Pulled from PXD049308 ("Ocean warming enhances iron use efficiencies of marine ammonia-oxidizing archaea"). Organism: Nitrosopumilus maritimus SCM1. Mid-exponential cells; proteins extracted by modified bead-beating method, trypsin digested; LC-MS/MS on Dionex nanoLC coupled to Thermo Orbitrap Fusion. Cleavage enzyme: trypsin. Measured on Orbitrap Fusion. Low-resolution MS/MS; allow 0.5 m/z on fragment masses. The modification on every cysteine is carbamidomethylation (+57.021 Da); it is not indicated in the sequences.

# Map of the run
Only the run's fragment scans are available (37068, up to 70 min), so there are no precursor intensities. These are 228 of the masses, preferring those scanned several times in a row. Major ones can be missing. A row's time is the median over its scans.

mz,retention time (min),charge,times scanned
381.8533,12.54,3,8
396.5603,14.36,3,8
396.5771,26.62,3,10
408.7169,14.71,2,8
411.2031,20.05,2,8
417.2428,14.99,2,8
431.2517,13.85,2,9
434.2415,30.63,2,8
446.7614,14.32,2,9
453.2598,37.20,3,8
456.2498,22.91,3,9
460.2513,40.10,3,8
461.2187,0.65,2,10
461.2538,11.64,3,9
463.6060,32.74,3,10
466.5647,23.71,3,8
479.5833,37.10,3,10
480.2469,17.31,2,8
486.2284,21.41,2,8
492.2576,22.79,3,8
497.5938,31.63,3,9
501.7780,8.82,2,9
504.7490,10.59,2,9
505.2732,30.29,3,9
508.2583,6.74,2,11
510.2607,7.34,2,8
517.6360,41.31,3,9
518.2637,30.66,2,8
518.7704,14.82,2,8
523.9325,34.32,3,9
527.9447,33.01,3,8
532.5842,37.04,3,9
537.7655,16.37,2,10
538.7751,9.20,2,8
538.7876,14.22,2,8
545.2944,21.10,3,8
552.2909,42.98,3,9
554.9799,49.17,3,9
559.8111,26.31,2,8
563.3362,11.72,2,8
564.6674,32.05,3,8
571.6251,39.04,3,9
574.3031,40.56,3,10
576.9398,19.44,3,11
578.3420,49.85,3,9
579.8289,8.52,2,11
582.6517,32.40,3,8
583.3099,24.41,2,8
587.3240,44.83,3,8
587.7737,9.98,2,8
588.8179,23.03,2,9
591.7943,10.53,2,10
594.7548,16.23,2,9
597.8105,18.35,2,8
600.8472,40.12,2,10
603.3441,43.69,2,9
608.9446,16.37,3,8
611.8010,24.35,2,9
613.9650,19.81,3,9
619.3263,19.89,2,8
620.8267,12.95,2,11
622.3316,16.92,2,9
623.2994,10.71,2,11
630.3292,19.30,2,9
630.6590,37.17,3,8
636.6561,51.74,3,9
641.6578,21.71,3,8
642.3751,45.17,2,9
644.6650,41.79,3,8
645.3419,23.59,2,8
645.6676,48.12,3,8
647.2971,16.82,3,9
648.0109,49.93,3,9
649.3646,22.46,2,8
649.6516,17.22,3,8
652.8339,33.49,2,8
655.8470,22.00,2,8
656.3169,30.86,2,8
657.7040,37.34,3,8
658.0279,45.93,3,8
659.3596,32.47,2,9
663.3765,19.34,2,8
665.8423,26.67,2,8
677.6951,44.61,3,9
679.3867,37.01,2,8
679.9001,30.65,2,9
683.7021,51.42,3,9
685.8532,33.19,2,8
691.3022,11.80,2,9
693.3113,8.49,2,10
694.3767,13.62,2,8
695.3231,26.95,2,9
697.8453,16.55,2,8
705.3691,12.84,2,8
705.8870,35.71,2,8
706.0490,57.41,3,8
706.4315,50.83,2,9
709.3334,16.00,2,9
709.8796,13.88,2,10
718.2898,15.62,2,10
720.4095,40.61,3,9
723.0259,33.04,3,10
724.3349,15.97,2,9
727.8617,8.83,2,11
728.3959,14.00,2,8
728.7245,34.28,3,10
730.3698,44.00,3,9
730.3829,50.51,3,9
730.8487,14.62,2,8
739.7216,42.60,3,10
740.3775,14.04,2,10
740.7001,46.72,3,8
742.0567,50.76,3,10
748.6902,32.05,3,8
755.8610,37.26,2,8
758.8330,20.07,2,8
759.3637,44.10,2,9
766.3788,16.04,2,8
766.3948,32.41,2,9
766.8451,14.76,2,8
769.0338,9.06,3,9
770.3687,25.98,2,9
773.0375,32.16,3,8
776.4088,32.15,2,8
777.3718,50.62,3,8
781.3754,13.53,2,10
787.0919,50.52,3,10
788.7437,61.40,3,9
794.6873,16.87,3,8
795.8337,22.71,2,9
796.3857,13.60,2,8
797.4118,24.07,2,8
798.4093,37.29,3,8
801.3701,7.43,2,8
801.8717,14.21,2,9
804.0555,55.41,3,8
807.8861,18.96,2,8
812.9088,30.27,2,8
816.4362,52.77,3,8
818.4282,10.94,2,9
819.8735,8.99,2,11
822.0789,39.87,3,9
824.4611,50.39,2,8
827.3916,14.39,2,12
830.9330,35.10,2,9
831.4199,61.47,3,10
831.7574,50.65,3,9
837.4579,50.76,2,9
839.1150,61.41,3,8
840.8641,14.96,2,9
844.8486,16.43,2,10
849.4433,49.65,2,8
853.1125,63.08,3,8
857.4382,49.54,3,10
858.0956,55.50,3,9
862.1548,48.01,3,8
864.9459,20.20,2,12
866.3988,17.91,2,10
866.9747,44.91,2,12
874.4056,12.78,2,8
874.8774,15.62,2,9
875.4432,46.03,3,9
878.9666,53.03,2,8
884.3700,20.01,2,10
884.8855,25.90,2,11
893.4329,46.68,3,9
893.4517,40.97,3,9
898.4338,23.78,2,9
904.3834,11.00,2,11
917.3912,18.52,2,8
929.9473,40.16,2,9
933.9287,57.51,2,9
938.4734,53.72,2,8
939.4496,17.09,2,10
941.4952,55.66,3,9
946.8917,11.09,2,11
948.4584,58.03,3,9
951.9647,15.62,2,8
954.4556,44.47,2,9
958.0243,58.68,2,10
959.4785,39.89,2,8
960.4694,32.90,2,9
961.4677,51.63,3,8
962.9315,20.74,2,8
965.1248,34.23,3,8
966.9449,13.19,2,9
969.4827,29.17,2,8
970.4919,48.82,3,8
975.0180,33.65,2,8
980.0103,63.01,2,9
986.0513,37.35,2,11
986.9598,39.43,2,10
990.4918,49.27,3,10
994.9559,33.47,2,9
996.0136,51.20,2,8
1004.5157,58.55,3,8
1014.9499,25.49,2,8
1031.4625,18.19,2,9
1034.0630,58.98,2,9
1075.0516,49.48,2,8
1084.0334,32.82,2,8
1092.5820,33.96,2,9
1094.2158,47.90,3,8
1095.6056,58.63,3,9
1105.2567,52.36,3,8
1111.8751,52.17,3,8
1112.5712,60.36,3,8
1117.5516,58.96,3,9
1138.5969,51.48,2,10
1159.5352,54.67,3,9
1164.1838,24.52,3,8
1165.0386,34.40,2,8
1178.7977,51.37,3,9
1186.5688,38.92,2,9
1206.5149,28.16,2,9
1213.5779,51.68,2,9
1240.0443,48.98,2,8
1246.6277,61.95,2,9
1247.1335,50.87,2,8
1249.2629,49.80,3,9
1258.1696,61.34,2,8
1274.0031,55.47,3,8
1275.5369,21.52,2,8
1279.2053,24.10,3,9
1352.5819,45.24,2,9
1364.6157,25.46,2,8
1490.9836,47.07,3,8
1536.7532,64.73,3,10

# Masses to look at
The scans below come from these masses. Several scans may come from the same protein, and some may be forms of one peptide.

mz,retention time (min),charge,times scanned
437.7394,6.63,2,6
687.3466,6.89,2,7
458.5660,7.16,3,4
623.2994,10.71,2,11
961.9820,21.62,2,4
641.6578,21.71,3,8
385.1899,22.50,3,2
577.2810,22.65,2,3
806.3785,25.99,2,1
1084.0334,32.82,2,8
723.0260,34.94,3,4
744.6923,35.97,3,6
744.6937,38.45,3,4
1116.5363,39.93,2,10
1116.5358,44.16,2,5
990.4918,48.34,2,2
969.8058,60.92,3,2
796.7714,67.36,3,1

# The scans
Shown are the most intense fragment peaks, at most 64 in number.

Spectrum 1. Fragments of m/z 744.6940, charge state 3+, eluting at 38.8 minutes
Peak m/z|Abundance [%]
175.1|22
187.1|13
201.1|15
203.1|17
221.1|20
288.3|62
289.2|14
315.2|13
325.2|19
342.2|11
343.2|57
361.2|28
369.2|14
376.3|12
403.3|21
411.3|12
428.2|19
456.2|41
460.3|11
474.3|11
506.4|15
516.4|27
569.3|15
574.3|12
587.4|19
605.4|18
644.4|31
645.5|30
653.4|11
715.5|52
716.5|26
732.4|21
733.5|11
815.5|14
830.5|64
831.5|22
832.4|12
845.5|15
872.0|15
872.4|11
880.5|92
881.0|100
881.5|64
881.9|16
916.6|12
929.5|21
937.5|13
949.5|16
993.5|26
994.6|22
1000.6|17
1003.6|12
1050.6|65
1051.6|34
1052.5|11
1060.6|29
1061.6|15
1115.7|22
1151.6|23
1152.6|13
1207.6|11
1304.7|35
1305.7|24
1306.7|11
Candidate: YGATLVSCGATTGYDAQIDLR
Estimated confidence: secure
Source protein: Alcohol dehydrogenase zinc-binding domain protein (Nmar_1622, A9A640)
Assigned peaks:
* 175.1 = y1
* 203.1 = b2-H2O
* 221.1 = b2
* 288.3 = y2
* 403.3 = y3
* 506.4 = b5
* 516.4 = y4
* 587.4 = b6-H2O
* 605.4 = b6
* 644.4 = y5
* 715.5 = y6
* 716.5 = y6+i
* 830.5 = y7
* 831.5 = y7+i
* 993.5 = y8
* 1050.6 = y9
* 1051.6 = y9+i
* 1151.6 = y10
* 1152.6 = y10+i

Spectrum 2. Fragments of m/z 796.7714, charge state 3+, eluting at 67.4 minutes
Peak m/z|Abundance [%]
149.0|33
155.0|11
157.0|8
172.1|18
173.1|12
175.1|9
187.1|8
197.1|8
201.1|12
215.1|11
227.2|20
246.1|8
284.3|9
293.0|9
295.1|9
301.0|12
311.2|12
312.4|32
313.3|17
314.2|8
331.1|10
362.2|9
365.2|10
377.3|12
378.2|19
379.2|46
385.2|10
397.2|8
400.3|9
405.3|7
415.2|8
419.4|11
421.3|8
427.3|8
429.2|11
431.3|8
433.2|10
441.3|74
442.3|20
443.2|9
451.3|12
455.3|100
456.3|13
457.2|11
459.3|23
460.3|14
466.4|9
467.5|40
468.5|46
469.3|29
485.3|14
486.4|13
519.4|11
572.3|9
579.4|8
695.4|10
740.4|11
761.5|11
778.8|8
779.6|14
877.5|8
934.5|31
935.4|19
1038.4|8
Candidate: ITPGQTVLVMGGGSGVGSFAIQIAK
Estimated confidence: probable
Source protein: Alcohol dehydrogenase zinc-binding domain protein (Nmar_1622, A9A640)
Assigned peaks:
* 187.1 = a2
* 197.1 = b2-H2O
* 201.1 = y2-NH3
* 215.1 = b2
* 284.3 = a3
* 312.4 = b3
* 331.1 = y3
* 441.3 = y4-H2O
* 442.3 = y4-H2O+i
* 455.3 = b9²⁺
* 459.3 = y4
* 572.3 = y5
* 740.4 = y16²⁺
* 877.5 = y8
* 934.5 = y9
* 935.4 = y9+i

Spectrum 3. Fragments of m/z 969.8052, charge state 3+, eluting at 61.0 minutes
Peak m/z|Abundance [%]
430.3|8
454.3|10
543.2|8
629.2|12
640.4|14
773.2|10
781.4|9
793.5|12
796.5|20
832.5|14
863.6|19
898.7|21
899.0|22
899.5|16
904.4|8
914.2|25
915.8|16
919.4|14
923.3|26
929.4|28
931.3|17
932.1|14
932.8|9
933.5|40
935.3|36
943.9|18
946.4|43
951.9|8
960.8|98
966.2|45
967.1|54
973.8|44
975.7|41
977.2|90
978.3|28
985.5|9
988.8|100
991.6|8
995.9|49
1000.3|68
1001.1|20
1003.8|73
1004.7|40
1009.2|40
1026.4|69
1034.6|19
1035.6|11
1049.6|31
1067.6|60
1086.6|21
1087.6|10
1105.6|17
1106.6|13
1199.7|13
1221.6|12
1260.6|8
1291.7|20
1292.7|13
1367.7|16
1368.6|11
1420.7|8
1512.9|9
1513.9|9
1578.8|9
Candidate: IPDGVSYEDAAAASM(+15.99)TILTSWHMLVGR
Estimated confidence: probable
Source protein: Alcohol dehydrogenase zinc-binding domain protein (Nmar_1622, A9A640)
Assigned peaks:
* 454.3 = a5
* 781.4 = y13²⁺
* 898.7 = y7
* 931.3 = y17²⁺
* 985.5 = y8
* 1086.6 = y9
* 1087.6 = y9+i
* 1199.7 = y10
* 1260.6 = b13
* 1291.7 = y24²⁺

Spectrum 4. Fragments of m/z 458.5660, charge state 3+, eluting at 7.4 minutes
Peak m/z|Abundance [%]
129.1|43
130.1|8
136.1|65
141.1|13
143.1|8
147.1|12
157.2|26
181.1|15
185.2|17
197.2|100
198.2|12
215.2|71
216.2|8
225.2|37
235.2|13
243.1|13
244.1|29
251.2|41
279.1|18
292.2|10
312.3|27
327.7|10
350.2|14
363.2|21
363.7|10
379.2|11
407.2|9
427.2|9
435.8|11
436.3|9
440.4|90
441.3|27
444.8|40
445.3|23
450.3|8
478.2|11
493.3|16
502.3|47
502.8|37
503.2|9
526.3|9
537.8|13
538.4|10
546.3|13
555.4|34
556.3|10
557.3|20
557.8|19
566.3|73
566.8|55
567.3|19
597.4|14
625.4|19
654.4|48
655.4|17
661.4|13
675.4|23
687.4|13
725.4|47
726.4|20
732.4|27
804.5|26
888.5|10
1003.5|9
Candidate: ELGADYAVDHRK
Estimated confidence: secure
Source protein: Alcohol dehydrogenase zinc-binding domain protein (Nmar_1622, A9A640)
Assigned peaks:
* 129.1 = y1-H2O
* 136.1 = Imm-Y
* 147.1 = y1
* 215.2 = a2
* 225.2 = b2-H2O
* 243.1 = b2
* 363.2 = y6²⁺
* 440.4 = y3
* 441.3 = y3+i
* 444.8 = y7²⁺
* 502.3 = y8²⁺
* 537.8 = y9²⁺
* 555.4 = y4
* 556.3 = y4+i
* 566.3 = y10²⁺
* 654.4 = y5
* 655.4 = y5+i
* 725.4 = y6
* 726.4 = y6+i
* 888.5 = y7
* 1003.5 = y8

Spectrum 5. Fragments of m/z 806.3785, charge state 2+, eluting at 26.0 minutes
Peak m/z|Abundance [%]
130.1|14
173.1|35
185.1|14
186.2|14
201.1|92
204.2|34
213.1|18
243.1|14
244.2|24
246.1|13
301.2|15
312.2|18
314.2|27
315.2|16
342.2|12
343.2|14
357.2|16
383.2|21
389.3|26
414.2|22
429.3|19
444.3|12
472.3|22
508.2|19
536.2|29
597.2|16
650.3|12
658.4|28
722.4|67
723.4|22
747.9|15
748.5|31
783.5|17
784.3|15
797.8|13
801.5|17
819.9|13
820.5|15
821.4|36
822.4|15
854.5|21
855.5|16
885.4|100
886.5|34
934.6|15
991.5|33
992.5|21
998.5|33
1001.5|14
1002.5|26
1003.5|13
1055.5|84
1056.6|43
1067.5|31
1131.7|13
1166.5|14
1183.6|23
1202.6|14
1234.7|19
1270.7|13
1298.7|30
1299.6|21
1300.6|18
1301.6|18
Candidate: AELDQGLYWM(+15.99)GQGK
Estimated confidence: secure
Source protein: Alcohol dehydrogenase zinc-binding domain protein (Nmar_1622, A9A640)
Assigned peaks:
* 130.1 = y1-NH3
* 173.1 = a2
* 201.1 = b2
* 204.2 = y2
* 314.2 = b3
* 389.3 = y4
* 429.3 = b4
* 536.2 = y5
* 597.2 = b6-NH3
* 722.4 = y6
* 723.4 = y6+i
* 885.4 = y7
* 886.5 = y7+i
* 998.5 = y8
* 1055.5 = y9
* 1056.6 = y9+i
* 1166.5 = y10-NH3
* 1183.6 = y10
* 1298.7 = y11
* 1299.6 = y11+i

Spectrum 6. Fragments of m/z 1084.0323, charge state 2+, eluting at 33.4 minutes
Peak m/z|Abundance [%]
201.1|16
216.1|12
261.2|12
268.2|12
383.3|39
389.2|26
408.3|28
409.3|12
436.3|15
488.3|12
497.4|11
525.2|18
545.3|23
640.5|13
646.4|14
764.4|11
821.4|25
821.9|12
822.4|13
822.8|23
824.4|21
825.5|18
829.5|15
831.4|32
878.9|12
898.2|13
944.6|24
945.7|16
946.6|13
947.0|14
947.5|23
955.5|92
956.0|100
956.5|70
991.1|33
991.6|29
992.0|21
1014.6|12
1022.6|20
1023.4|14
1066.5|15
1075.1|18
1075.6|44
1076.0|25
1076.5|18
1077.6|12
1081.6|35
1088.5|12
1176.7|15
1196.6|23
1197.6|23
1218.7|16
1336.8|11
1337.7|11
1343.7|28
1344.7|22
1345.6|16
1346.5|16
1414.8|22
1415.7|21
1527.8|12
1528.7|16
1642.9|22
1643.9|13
Candidate: GEAPGIDLAFDHIGQTHFNK
Estimated confidence: secure
Source protein: Alcohol dehydrogenase zinc-binding domain protein (Nmar_1622, A9A640)
Assigned peaks:
* 261.2 = y2
* 408.3 = y3
* 497.4 = a6
* 525.2 = b6
* 545.3 = y4
* 640.5 = b7
* 646.4 = y5
* 764.4 = y13²⁺
* 821.9 = y14²⁺
* 824.4 = b9
* 831.4 = y7
* 944.6 = y8
* 945.7 = y8+i
* 955.5 = y17²⁺
* 991.1 = y18²⁺
* 1075.1 = prec-H2O²⁺
* 1081.6 = y9
* 1196.6 = y10
* 1336.8 = b13
* 1337.7 = b13+i
* 1343.7 = y11
* 1344.7 = y11+i
* 1414.8 = y12
* 1415.7 = y12+i
* 1527.8 = y13
* 1642.9 = y14
* 1643.9 = y14+i

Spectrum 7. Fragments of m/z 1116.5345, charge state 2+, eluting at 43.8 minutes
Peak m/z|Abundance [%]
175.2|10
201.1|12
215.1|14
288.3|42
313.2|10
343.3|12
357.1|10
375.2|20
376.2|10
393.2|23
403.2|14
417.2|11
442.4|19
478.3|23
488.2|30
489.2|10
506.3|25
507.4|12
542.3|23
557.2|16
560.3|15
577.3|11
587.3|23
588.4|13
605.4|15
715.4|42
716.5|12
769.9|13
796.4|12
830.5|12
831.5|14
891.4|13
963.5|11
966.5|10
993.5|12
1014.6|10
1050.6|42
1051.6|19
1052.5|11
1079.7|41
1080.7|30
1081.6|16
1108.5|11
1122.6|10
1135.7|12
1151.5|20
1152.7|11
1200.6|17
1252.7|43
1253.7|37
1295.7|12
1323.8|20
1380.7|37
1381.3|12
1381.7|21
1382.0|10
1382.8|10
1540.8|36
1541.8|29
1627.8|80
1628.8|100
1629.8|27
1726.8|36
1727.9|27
Same neutral mass as scan 1, in a different charge state, but 5 min later. The peaks in common include scan 1's y1, y2, y3, y6, y7, y8, y9 and y10.
Candidate: YGATLVSCGATTGYDAQIDLR
Estimated confidence: secure
Source protein: Alcohol dehydrogenase zinc-binding domain protein (Nmar_1622, A9A640)
Assigned peaks:
* 175.2 = y1
* 288.3 = y2
* 375.2 = b4-H2O
* 393.2 = b4
* 403.2 = y3
* 478.3 = a5
* 488.2 = b5-H2O
* 489.2 = b5-H2O+i
* 506.3 = b5
* 577.3 = a6
* 587.3 = b6-H2O
* 605.4 = b6
* 715.4 = y6
* 716.5 = y6+i
* 830.5 = y7
* 891.4 = b9-H2O
* 993.5 = y8
* 1050.6 = y9
* 1051.6 = y9+i
* 1151.5 = y10
* 1152.7 = y10+i
* 1252.7 = y11
* 1253.7 = y11+i
* 1323.8 = y12
* 1380.7 = y13
* 1540.8 = y14
* 1541.8 = y14+i
* 1627.8 = y15
* 1628.8 = y15+i
* 1726.8 = y16
* 1727.9 = y16+i

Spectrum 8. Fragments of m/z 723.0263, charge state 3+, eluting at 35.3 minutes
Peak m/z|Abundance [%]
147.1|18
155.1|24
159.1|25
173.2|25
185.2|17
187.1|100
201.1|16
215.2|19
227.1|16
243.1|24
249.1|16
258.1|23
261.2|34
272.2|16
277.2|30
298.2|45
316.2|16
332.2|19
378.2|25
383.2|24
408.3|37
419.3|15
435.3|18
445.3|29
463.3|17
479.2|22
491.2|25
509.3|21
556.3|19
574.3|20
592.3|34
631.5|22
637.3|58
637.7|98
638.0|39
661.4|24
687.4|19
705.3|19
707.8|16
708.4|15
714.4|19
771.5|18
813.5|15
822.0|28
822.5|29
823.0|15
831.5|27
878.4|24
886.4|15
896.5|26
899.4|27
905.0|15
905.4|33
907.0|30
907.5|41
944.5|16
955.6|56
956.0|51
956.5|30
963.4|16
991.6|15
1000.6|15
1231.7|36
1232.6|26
Same neutral mass as scan 6, in a different charge state, but 2 min later. Recurring here: that scan's y2, y3, y7, y8, y14²⁺ and y17²⁺.
Candidate: GEAPGIDLAFDHIGQTHFNK
Estimated confidence: secure
Source protein: Alcohol dehydrogenase zinc-binding domain protein (Nmar_1622, A9A640)
Assigned peaks:
* 147.1 = y1
* 159.1 = a2
* 187.1 = b2
* 243.1 = y2-H2O
* 258.1 = b3
* 261.2 = y2
* 408.3 = y3
* 637.7 = y17³⁺
* 661.4 = y18³⁺
* 707.8 = y12²⁺
* 822.0 = y14²⁺
* 831.5 = y7
* 878.4 = y15²⁺
* 907.0 = y16²⁺
* 944.5 = y8
* 955.6 = y17²⁺

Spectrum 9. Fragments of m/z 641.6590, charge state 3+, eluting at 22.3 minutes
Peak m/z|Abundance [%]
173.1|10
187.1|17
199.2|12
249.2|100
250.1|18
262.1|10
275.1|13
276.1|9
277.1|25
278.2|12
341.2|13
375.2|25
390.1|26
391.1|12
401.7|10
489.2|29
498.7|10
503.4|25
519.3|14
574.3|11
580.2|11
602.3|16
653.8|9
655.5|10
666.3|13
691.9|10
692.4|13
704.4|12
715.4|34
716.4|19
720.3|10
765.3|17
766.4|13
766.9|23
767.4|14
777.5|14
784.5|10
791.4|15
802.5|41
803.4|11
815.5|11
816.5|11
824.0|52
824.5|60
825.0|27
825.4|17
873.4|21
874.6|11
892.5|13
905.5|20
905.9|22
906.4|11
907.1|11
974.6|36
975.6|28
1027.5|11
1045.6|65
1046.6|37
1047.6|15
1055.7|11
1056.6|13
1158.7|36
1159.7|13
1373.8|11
Candidate: LYNCDVIATASPDKLDK
Estimated confidence: secure
Source protein: Alcohol dehydrogenase zinc-binding domain protein (Nmar_1622, A9A640)
Assigned peaks:
* 249.2 = a2
* 262.1 = y2
* 277.1 = b2
* 375.2 = y3
* 503.4 = y4
* 580.2 = y11²⁺
* 666.3 = b5
* 715.4 = y6
* 716.4 = y6+i
* 765.3 = b6
* 766.9 = y14²⁺
* 802.5 = y7
* 803.4 = y7+i
* 824.0 = y15²⁺
* 873.4 = y8
* 874.6 = y8+i
* 905.5 = y16²⁺
* 974.6 = y9
* 1045.6 = y10
* 1046.6 = y10+i
* 1158.7 = y11
* 1159.7 = y11+i

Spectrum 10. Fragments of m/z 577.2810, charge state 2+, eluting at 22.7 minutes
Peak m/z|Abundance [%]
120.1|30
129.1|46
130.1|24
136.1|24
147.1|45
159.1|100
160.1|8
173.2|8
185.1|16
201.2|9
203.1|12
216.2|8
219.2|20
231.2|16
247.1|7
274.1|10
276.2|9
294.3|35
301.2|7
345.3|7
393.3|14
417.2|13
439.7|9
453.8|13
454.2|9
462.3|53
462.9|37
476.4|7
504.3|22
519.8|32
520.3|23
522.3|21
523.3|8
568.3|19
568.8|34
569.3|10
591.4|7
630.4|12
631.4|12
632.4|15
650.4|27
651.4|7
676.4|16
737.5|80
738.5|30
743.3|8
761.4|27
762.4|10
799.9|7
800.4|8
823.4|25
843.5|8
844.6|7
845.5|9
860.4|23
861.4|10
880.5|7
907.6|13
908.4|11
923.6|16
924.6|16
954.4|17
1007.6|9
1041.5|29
Candidate: DDWSKEVFK
Estimated confidence: secure
Source protein: Alcohol dehydrogenase zinc-binding domain protein (Nmar_1622, A9A640)
Assigned peaks:
* 120.1 = Imm-F
* 129.1 = y1-H2O
* 147.1 = y1
* 159.1 = Imm-W
* 203.1 = a2
* 231.2 = b2
* 276.2 = y2-H2O
* 294.3 = y2
* 393.3 = y3
* 417.2 = b3
* 462.3 = y7²⁺
* 504.3 = b4 or y4-H2O
* 519.8 = y8²⁺
* 522.3 = y4
* 523.3 = y4+i
* 568.3 = prec-H2O²⁺
* 632.4 = y5-H2O or b5
* 650.4 = y5
* 651.4 = y5+i
* 737.5 = y6
* 738.5 = y6+i
* 743.3 = b6-H2O
* 761.4 = b6
* 762.4 = b6+i
* 843.5 = b7-NH3
* 860.4 = b7
* 861.4 = b7+i
* 923.6 = y7
* 1007.6 = b8

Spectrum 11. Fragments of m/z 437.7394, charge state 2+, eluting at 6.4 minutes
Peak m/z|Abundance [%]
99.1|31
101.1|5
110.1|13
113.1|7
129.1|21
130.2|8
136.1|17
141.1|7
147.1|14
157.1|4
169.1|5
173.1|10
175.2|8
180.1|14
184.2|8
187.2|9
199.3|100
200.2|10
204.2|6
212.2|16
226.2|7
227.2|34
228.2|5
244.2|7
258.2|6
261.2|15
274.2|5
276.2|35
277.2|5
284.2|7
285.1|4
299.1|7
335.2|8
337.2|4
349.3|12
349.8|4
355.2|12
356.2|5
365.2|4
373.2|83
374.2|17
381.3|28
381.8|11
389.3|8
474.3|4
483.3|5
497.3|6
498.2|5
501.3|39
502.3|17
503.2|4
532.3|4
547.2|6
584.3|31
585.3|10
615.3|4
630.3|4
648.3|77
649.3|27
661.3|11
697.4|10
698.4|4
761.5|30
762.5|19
Candidate: IIM(+15.99)KPEGA
Estimated confidence: secure
Source protein: Alcohol dehydrogenase zinc-binding domain protein (Nmar_1622, A9A640)
Assigned peaks:
* 129.1 = y2-H2O
* 147.1 = y2
* 199.3 = a2
* 227.2 = b2
* 258.2 = y3-H2O
* 276.2 = y3
* 355.2 = y4-H2O
* 373.2 = y4
* 374.2 = b3
* 381.3 = y7²⁺
* 474.3 = a4
* 483.3 = y5-H2O
* 501.3 = y5
* 630.3 = y6-H2O
* 648.3 = y6
* 649.3 = y6+i
* 761.5 = y7
* 762.5 = y7+i

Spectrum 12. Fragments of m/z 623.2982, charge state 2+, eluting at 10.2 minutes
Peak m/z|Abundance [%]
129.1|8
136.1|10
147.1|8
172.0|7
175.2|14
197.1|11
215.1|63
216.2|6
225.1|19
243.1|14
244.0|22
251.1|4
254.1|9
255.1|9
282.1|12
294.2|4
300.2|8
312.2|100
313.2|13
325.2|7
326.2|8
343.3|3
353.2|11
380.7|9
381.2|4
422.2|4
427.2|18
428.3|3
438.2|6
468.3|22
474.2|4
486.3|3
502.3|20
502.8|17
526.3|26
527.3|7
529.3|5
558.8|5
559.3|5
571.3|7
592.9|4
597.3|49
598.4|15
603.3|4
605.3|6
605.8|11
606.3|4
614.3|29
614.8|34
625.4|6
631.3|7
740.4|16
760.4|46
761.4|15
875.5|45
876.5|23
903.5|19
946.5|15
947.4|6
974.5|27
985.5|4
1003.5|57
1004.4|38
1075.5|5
Compared with scan 4, this peptide measures about 128.09 Da lighter. Shared peaks include that scan's b2. Shifted by that mass: scan 4's y3 to 312.2 (y2 here), y4 to 427.2 (y3 here), y5 to 526.3 (y4 here), y6 to 597.3 (y5 here), y7 to 760.4 (y6 here).
Candidate: ELGADYAVDHR
Estimated confidence: secure
Source protein: Alcohol dehydrogenase zinc-binding domain protein (Nmar_1622, A9A640)
Assigned peaks:
* 136.1 = Imm-Y
* 175.2 = y1
* 215.1 = a2
* 225.1 = b2-H2O
* 243.1 = b2
* 282.1 = b3-H2O
* 294.2 = y2-H2O
* 300.2 = b3
* 312.2 = y2
* 343.3 = a4
* 353.2 = b4-H2O
* 380.7 = y6²⁺
* 427.2 = y3
* 428.3 = y3+i
* 438.2 = y7²⁺
* 468.3 = b5-H2O
* 486.3 = b5
* 502.3 = y9²⁺
* 526.3 = y4
* 527.3 = y4+i
* 558.8 = y10²⁺
* 597.3 = y5
* 598.4 = y5+i
* 614.3 = prec-H2O²⁺
* 631.3 = b6-H2O
* 760.4 = y6
* 761.4 = y6+i
* 875.5 = y7
* 876.5 = y7+i
* 946.5 = y8
* 947.4 = y8+i
* 985.5 = y9-H2O
* 1003.5 = y9
* 1004.4 = y9+i

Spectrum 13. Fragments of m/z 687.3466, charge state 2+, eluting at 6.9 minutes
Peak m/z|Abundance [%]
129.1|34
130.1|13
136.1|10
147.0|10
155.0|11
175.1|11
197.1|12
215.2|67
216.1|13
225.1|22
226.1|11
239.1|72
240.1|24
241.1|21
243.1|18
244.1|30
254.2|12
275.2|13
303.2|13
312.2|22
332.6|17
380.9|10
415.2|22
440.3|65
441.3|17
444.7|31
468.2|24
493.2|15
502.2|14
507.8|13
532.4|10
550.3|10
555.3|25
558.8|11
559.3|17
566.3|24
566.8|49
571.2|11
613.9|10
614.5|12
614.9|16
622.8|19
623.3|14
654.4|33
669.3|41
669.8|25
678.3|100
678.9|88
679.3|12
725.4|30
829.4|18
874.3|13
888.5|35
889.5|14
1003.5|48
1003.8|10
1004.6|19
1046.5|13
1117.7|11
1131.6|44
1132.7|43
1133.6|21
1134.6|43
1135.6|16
Same neutral mass as scan 4, in a different charge state and at about the same time. Recurring here: that scan's y3, y4, y5, y6, y7, y7²⁺, y8 and y10²⁺.
Candidate: ELGADYAVDHRK
Estimated confidence: secure
Source protein: Alcohol dehydrogenase zinc-binding domain protein (Nmar_1622, A9A640)
Assigned peaks:
* 129.1 = y1-H2O
* 136.1 = Imm-Y
* 147.0 = y1
* 215.2 = a2
* 225.1 = b2-H2O
* 243.1 = b2
* 303.2 = y2
* 440.3 = y3
* 441.3 = y3+i
* 444.7 = y7²⁺
* 468.2 = b5-H2O
* 555.3 = y4
* 566.3 = y10²⁺
* 622.8 = y11²⁺
* 654.4 = y5
* 678.3 = prec-H2O²⁺
* 725.4 = y6
* 888.5 = y7
* 889.5 = y7+i
* 1003.5 = y8
* 1131.6 = y10

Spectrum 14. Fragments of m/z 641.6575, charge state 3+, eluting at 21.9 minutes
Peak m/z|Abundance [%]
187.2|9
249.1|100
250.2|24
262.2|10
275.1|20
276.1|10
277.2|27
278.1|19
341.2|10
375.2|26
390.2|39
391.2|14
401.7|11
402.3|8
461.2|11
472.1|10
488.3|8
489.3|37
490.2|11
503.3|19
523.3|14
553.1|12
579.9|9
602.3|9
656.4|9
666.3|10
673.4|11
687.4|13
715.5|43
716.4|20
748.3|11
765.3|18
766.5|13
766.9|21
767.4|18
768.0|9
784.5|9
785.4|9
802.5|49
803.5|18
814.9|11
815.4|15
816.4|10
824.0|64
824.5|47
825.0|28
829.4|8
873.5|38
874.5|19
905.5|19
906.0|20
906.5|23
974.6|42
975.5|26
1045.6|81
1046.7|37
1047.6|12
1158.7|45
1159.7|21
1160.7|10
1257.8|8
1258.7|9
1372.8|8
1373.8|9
Same precursor as scan 9 and at about the same time. Recurring here: scan 9's y8, y9, y10, y11, y11²⁺, y14²⁺, y15²⁺ and y16²⁺.
Candidate: LYNCDVIATASPDKLDK
Estimated confidence: secure
Source protein: Alcohol dehydrogenase zinc-binding domain protein (Nmar_1622, A9A640)
Assigned peaks:
* 249.1 = a2
* 262.2 = y2
* 277.2 = b2
* 375.2 = y3
* 488.3 = y9²⁺
* 503.3 = y4
* 523.3 = y10²⁺ or a4
* 579.9 = y11²⁺
* 666.3 = b5
* 715.5 = y6
* 716.4 = y6+i
* 748.3 = b6-NH3
* 765.3 = b6
* 766.9 = y14²⁺
* 784.5 = y7-H2O
* 802.5 = y7
* 803.5 = y7+i
* 824.0 = y15²⁺
* 873.5 = y8
* 874.5 = y8+i
* 905.5 = y16²⁺
* 974.6 = y9
* 975.5 = y9+i
* 1045.6 = y10
* 1046.7 = y10+i
* 1158.7 = y11
* 1159.7 = y11+i
* 1257.8 = y12
* 1372.8 = y13
* 1373.8 = y13+i

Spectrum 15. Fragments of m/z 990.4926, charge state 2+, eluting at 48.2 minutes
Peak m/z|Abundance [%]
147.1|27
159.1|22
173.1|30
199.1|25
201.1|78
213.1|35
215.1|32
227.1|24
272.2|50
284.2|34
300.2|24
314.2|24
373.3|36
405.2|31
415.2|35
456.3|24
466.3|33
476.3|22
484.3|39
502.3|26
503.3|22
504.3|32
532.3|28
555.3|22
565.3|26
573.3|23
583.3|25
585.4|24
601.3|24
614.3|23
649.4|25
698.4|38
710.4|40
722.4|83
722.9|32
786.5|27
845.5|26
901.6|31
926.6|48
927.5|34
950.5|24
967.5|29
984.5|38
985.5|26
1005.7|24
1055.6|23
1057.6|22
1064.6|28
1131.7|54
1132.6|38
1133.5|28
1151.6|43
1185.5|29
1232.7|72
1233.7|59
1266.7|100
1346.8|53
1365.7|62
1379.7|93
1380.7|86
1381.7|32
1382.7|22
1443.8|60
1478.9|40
Candidate: SIVDSVFTFEQAAEAHTK
Estimated confidence: secure
Source protein: Alcohol dehydrogenase zinc-binding domain protein (Nmar_1622, A9A640)
Assigned peaks:
* 147.1 = y1
* 173.1 = a2
* 201.1 = b2
* 272.2 = a3
* 300.2 = b3
* 415.2 = b4
* 456.3 = y4
* 484.3 = b5-H2O
* 502.3 = b5
* 573.3 = a6
* 583.3 = b6-H2O
* 585.4 = y5
* 601.3 = b6
* 967.5 = y9-NH3
* 984.5 = y9
* 985.5 = y9+i
* 1131.7 = y10
* 1132.6 = y10+i
* 1232.7 = y11
* 1233.7 = y11+i
* 1379.7 = y12
* 1380.7 = y12+i
* 1478.9 = y13

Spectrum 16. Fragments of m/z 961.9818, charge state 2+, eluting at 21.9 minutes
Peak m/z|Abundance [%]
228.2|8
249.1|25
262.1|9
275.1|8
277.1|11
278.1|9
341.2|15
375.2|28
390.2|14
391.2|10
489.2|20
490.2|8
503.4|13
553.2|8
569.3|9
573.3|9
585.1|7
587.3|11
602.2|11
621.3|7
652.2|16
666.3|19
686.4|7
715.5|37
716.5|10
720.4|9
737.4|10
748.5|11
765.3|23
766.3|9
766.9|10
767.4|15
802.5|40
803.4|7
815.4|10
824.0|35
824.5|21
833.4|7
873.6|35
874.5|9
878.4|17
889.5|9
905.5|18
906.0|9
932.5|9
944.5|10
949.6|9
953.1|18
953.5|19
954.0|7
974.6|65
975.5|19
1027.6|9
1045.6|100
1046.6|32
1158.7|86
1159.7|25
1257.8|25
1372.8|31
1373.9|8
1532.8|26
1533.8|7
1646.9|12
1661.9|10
The same neutral mass as scan 14, in a different charge state and at about the same time. Shared peaks include that scan's y8, y9, y10, y11, y12, y13, y15²⁺ and y16²⁺.
Candidate: LYNCDVIATASPDKLDK
Estimated confidence: secure
Source protein: Alcohol dehydrogenase zinc-binding domain protein (Nmar_1622, A9A640)
Assigned peaks:
* 249.1 = a2
* 262.1 = y2
* 277.1 = b2
* 375.2 = y3
* 391.2 = b3
* 503.4 = y4
* 666.3 = b5
* 715.5 = y6
* 716.5 = y6+i
* 737.4 = a6
* 748.5 = b6-NH3
* 765.3 = b6
* 766.3 = b6+i
* 802.5 = y7
* 803.4 = y7+i
* 824.0 = y15²⁺
* 873.6 = y8
* 874.5 = y8+i
* 878.4 = b7
* 905.5 = y16²⁺
* 932.5 = b8-NH3
* 949.6 = b8
* 953.1 = prec-H2O²⁺
* 974.6 = y9
* 975.5 = y9+i
* 1027.6 = y10-H2O
* 1045.6 = y10
* 1046.6 = y10+i
* 1158.7 = y11
* 1159.7 = y11+i
* 1257.8 = y12
* 1372.8 = y13
* 1373.9 = y13+i
* 1532.8 = y14
* 1533.8 = y14+i
* 1646.9 = y15
* 1661.9 = b15

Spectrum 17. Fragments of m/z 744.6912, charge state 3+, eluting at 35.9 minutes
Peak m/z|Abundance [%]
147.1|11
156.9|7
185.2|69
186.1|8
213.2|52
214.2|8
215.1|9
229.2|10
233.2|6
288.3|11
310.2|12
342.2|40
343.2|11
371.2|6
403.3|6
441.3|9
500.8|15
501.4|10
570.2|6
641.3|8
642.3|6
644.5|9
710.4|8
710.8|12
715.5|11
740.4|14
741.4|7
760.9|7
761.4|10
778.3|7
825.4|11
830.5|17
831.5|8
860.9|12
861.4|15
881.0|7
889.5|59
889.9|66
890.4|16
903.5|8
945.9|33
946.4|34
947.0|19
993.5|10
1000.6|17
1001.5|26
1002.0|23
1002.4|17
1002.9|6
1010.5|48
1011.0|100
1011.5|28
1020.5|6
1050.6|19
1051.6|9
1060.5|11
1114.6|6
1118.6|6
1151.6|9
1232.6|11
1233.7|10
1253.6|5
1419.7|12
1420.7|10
The same neutral mass as scan 7, in a different charge state, but 8 min earlier. Shared peaks include scan 7's y2, y3, y6, y7, y8, y9 and y10.
Candidate: YGATLVSCGATTGYDAQIDLR
Estimated confidence: probable
Source protein: Alcohol dehydrogenase zinc-binding domain protein (Nmar_1622, A9A640)
Assigned peaks:
* 288.3 = y2
* 403.3 = y3
* 644.5 = y5
* 715.5 = y6
* 830.5 = y7
* 831.5 = y7+i
* 993.5 = y8
* 1020.5 = b20-H2O²⁺
* 1050.6 = y9
* 1051.6 = y9+i
* 1151.6 = y10

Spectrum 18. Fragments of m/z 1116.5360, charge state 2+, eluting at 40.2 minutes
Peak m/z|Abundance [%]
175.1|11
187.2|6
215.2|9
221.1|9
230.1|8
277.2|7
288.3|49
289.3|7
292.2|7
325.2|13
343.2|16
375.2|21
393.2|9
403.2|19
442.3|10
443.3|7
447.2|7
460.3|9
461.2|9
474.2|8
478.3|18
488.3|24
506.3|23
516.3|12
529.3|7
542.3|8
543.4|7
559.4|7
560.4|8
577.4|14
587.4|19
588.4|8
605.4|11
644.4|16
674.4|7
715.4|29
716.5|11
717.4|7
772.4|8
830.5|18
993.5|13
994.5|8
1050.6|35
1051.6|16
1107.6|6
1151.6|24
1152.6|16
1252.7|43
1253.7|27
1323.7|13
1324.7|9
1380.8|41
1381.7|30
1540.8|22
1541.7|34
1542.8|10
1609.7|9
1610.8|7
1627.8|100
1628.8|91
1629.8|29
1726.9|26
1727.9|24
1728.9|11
Same neutral mass as scan 1, at another charge. Shared peaks include scan 1's y3, y4, y5, y6, y7, y8, y9 and y10.
Candidate: YGATLVSCGATTGYDAQIDLR
Estimated confidence: secure
Source protein: Alcohol dehydrogenase zinc-binding domain protein (Nmar_1622, A9A640)
Assigned peaks:
* 175.1 = y1
* 221.1 = b2
* 288.3 = y2
* 292.2 = b3
* 375.2 = b4-H2O
* 393.2 = b4
* 403.2 = y3
* 478.3 = a5
* 488.3 = b5-H2O
* 506.3 = b5
* 516.3 = y4
* 577.4 = a6
* 587.4 = b6-H2O
* 588.4 = b6-H2O+i
* 605.4 = b6
* 644.4 = y5
* 674.4 = b7-H2O
* 715.4 = y6
* 716.5 = y6+i
* 830.5 = y7
* 993.5 = y8
* 994.5 = y8+i
* 1050.6 = y9
* 1051.6 = y9+i
* 1107.6 = prec-H2O²⁺
* 1151.6 = y10
* 1152.6 = y10+i
* 1252.7 = y11
* 1253.7 = y11+i
* 1323.7 = y12
* 1324.7 = y12+i
* 1380.8 = y13
* 1381.7 = y13+i
* 1540.8 = y14
* 1609.7 = y15-H2O
* 1627.8 = y15
* 1628.8 = y15+i
* 1726.9 = y16
* 1727.9 = y16+i

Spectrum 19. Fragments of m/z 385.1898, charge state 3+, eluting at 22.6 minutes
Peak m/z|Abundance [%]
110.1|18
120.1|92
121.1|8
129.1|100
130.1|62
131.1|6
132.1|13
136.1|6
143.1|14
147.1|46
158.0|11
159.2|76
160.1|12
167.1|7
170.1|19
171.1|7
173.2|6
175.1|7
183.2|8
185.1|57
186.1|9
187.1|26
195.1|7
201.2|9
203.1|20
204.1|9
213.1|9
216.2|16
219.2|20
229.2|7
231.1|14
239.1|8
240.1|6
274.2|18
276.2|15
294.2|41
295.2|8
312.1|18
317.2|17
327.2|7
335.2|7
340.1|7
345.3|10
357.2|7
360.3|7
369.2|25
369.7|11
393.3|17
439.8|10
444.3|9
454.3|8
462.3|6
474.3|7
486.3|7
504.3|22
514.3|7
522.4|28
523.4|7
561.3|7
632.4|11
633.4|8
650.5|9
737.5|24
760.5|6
The same neutral mass as scan 10, in a different charge state and at about the same time. The peaks in common include that scan's b2, y1, y2, y3, y4, y5, y6 and y7²⁺.
Candidate: DDWSKEVFK
Estimated confidence: secure
Source protein: Alcohol dehydrogenase zinc-binding domain protein (Nmar_1622, A9A640)
Assigned peaks:
* 120.1 = Imm-F
* 129.1 = y1-H2O
* 147.1 = y1
* 159.2 = Imm-W
* 203.1 = a2
* 213.1 = b2-H2O
* 231.1 = b2
* 276.2 = y2-H2O
* 294.2 = y2
* 360.3 = y6-H2O²⁺
* 369.2 = y6²⁺
* 393.3 = y3
* 462.3 = y7²⁺
* 486.3 = b4-H2O
* 504.3 = b4 or b8²⁺
* 522.4 = y4
* 523.4 = y4+i
* 632.4 = b5 or y5-H2O
* 650.5 = y5
* 737.5 = y6

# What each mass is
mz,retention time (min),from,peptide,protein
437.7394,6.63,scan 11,IIM(+15.99)KPEGA,Alcohol dehydrogenase zinc-binding domain protein (A9A640)
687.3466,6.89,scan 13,ELGADYAVDHRK,Alcohol dehydrogenase zinc-binding domain protein (A9A640)
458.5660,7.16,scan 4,ELGADYAVDHRK,Alcohol dehydrogenase zinc-binding domain protein (A9A640)
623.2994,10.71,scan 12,ELGADYAVDHR,Alcohol dehydrogenase zinc-binding domain protein (A9A640)
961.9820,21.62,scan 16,LYNCDVIATASPDKLDK,Alcohol dehydrogenase zinc-binding domain protein (A9A640)
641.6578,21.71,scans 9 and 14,LYNCDVIATASPDKLDK,Alcohol dehydrogenase zinc-binding domain protein (A9A640)
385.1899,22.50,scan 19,DDWSKEVFK,Alcohol dehydrogenase zinc-binding domain protein (A9A640)
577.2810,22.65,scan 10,DDWSKEVFK,Alcohol dehydrogenase zinc-binding domain protein (A9A640)
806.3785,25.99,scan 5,AELDQGLYWM(+15.99)GQGK,Alcohol dehydrogenase zinc-binding domain protein (A9A640)
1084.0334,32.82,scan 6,GEAPGIDLAFDHIGQTHFNK,Alcohol dehydrogenase zinc-binding domain protein (A9A640)
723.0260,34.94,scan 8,GEAPGIDLAFDHIGQTHFNK,Alcohol dehydrogenase zinc-binding domain protein (A9A640)
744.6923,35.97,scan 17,YGATLVSCGATTGYDAQIDLR,Alcohol dehydrogenase zinc-binding domain protein (A9A640)
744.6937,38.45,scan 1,YGATLVSCGATTGYDAQIDLR,Alcohol dehydrogenase zinc-binding domain protein (A9A640)
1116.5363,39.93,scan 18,YGATLVSCGATTGYDAQIDLR,Alcohol dehydrogenase zinc-binding domain protein (A9A640)
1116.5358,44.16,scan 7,YGATLVSCGATTGYDAQIDLR,Alcohol dehydrogenase zinc-binding domain protein (A9A640)
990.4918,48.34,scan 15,SIVDSVFTFEQAAEAHTK,Alcohol dehydrogenase zinc-binding domain protein (A9A640)
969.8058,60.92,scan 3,IPDGVSYEDAAAASM(+15.99)TILTSWHMLVGR,Alcohol dehydrogenase zinc-binding domain protein (A9A640)
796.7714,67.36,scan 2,ITPGQTVLVMGGGSGVGSFAIQIAK,Alcohol dehydrogenase zinc-binding domain protein (A9A640)

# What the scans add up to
- Scans 1, 2, 3, 4, 5, 6, 7, 8, 9, 10, 11, 12, 13, 14, 15, 16, 17, 18 and 19: 11 peptides of Alcohol dehydrogenase zinc-binding domain protein (Nmar_1622, A9A640). These scans cover residues 141-167, 170-211, 214-234, 244-263, 270-290, 308-321, 324-341 and 351-358 of its 358 residues.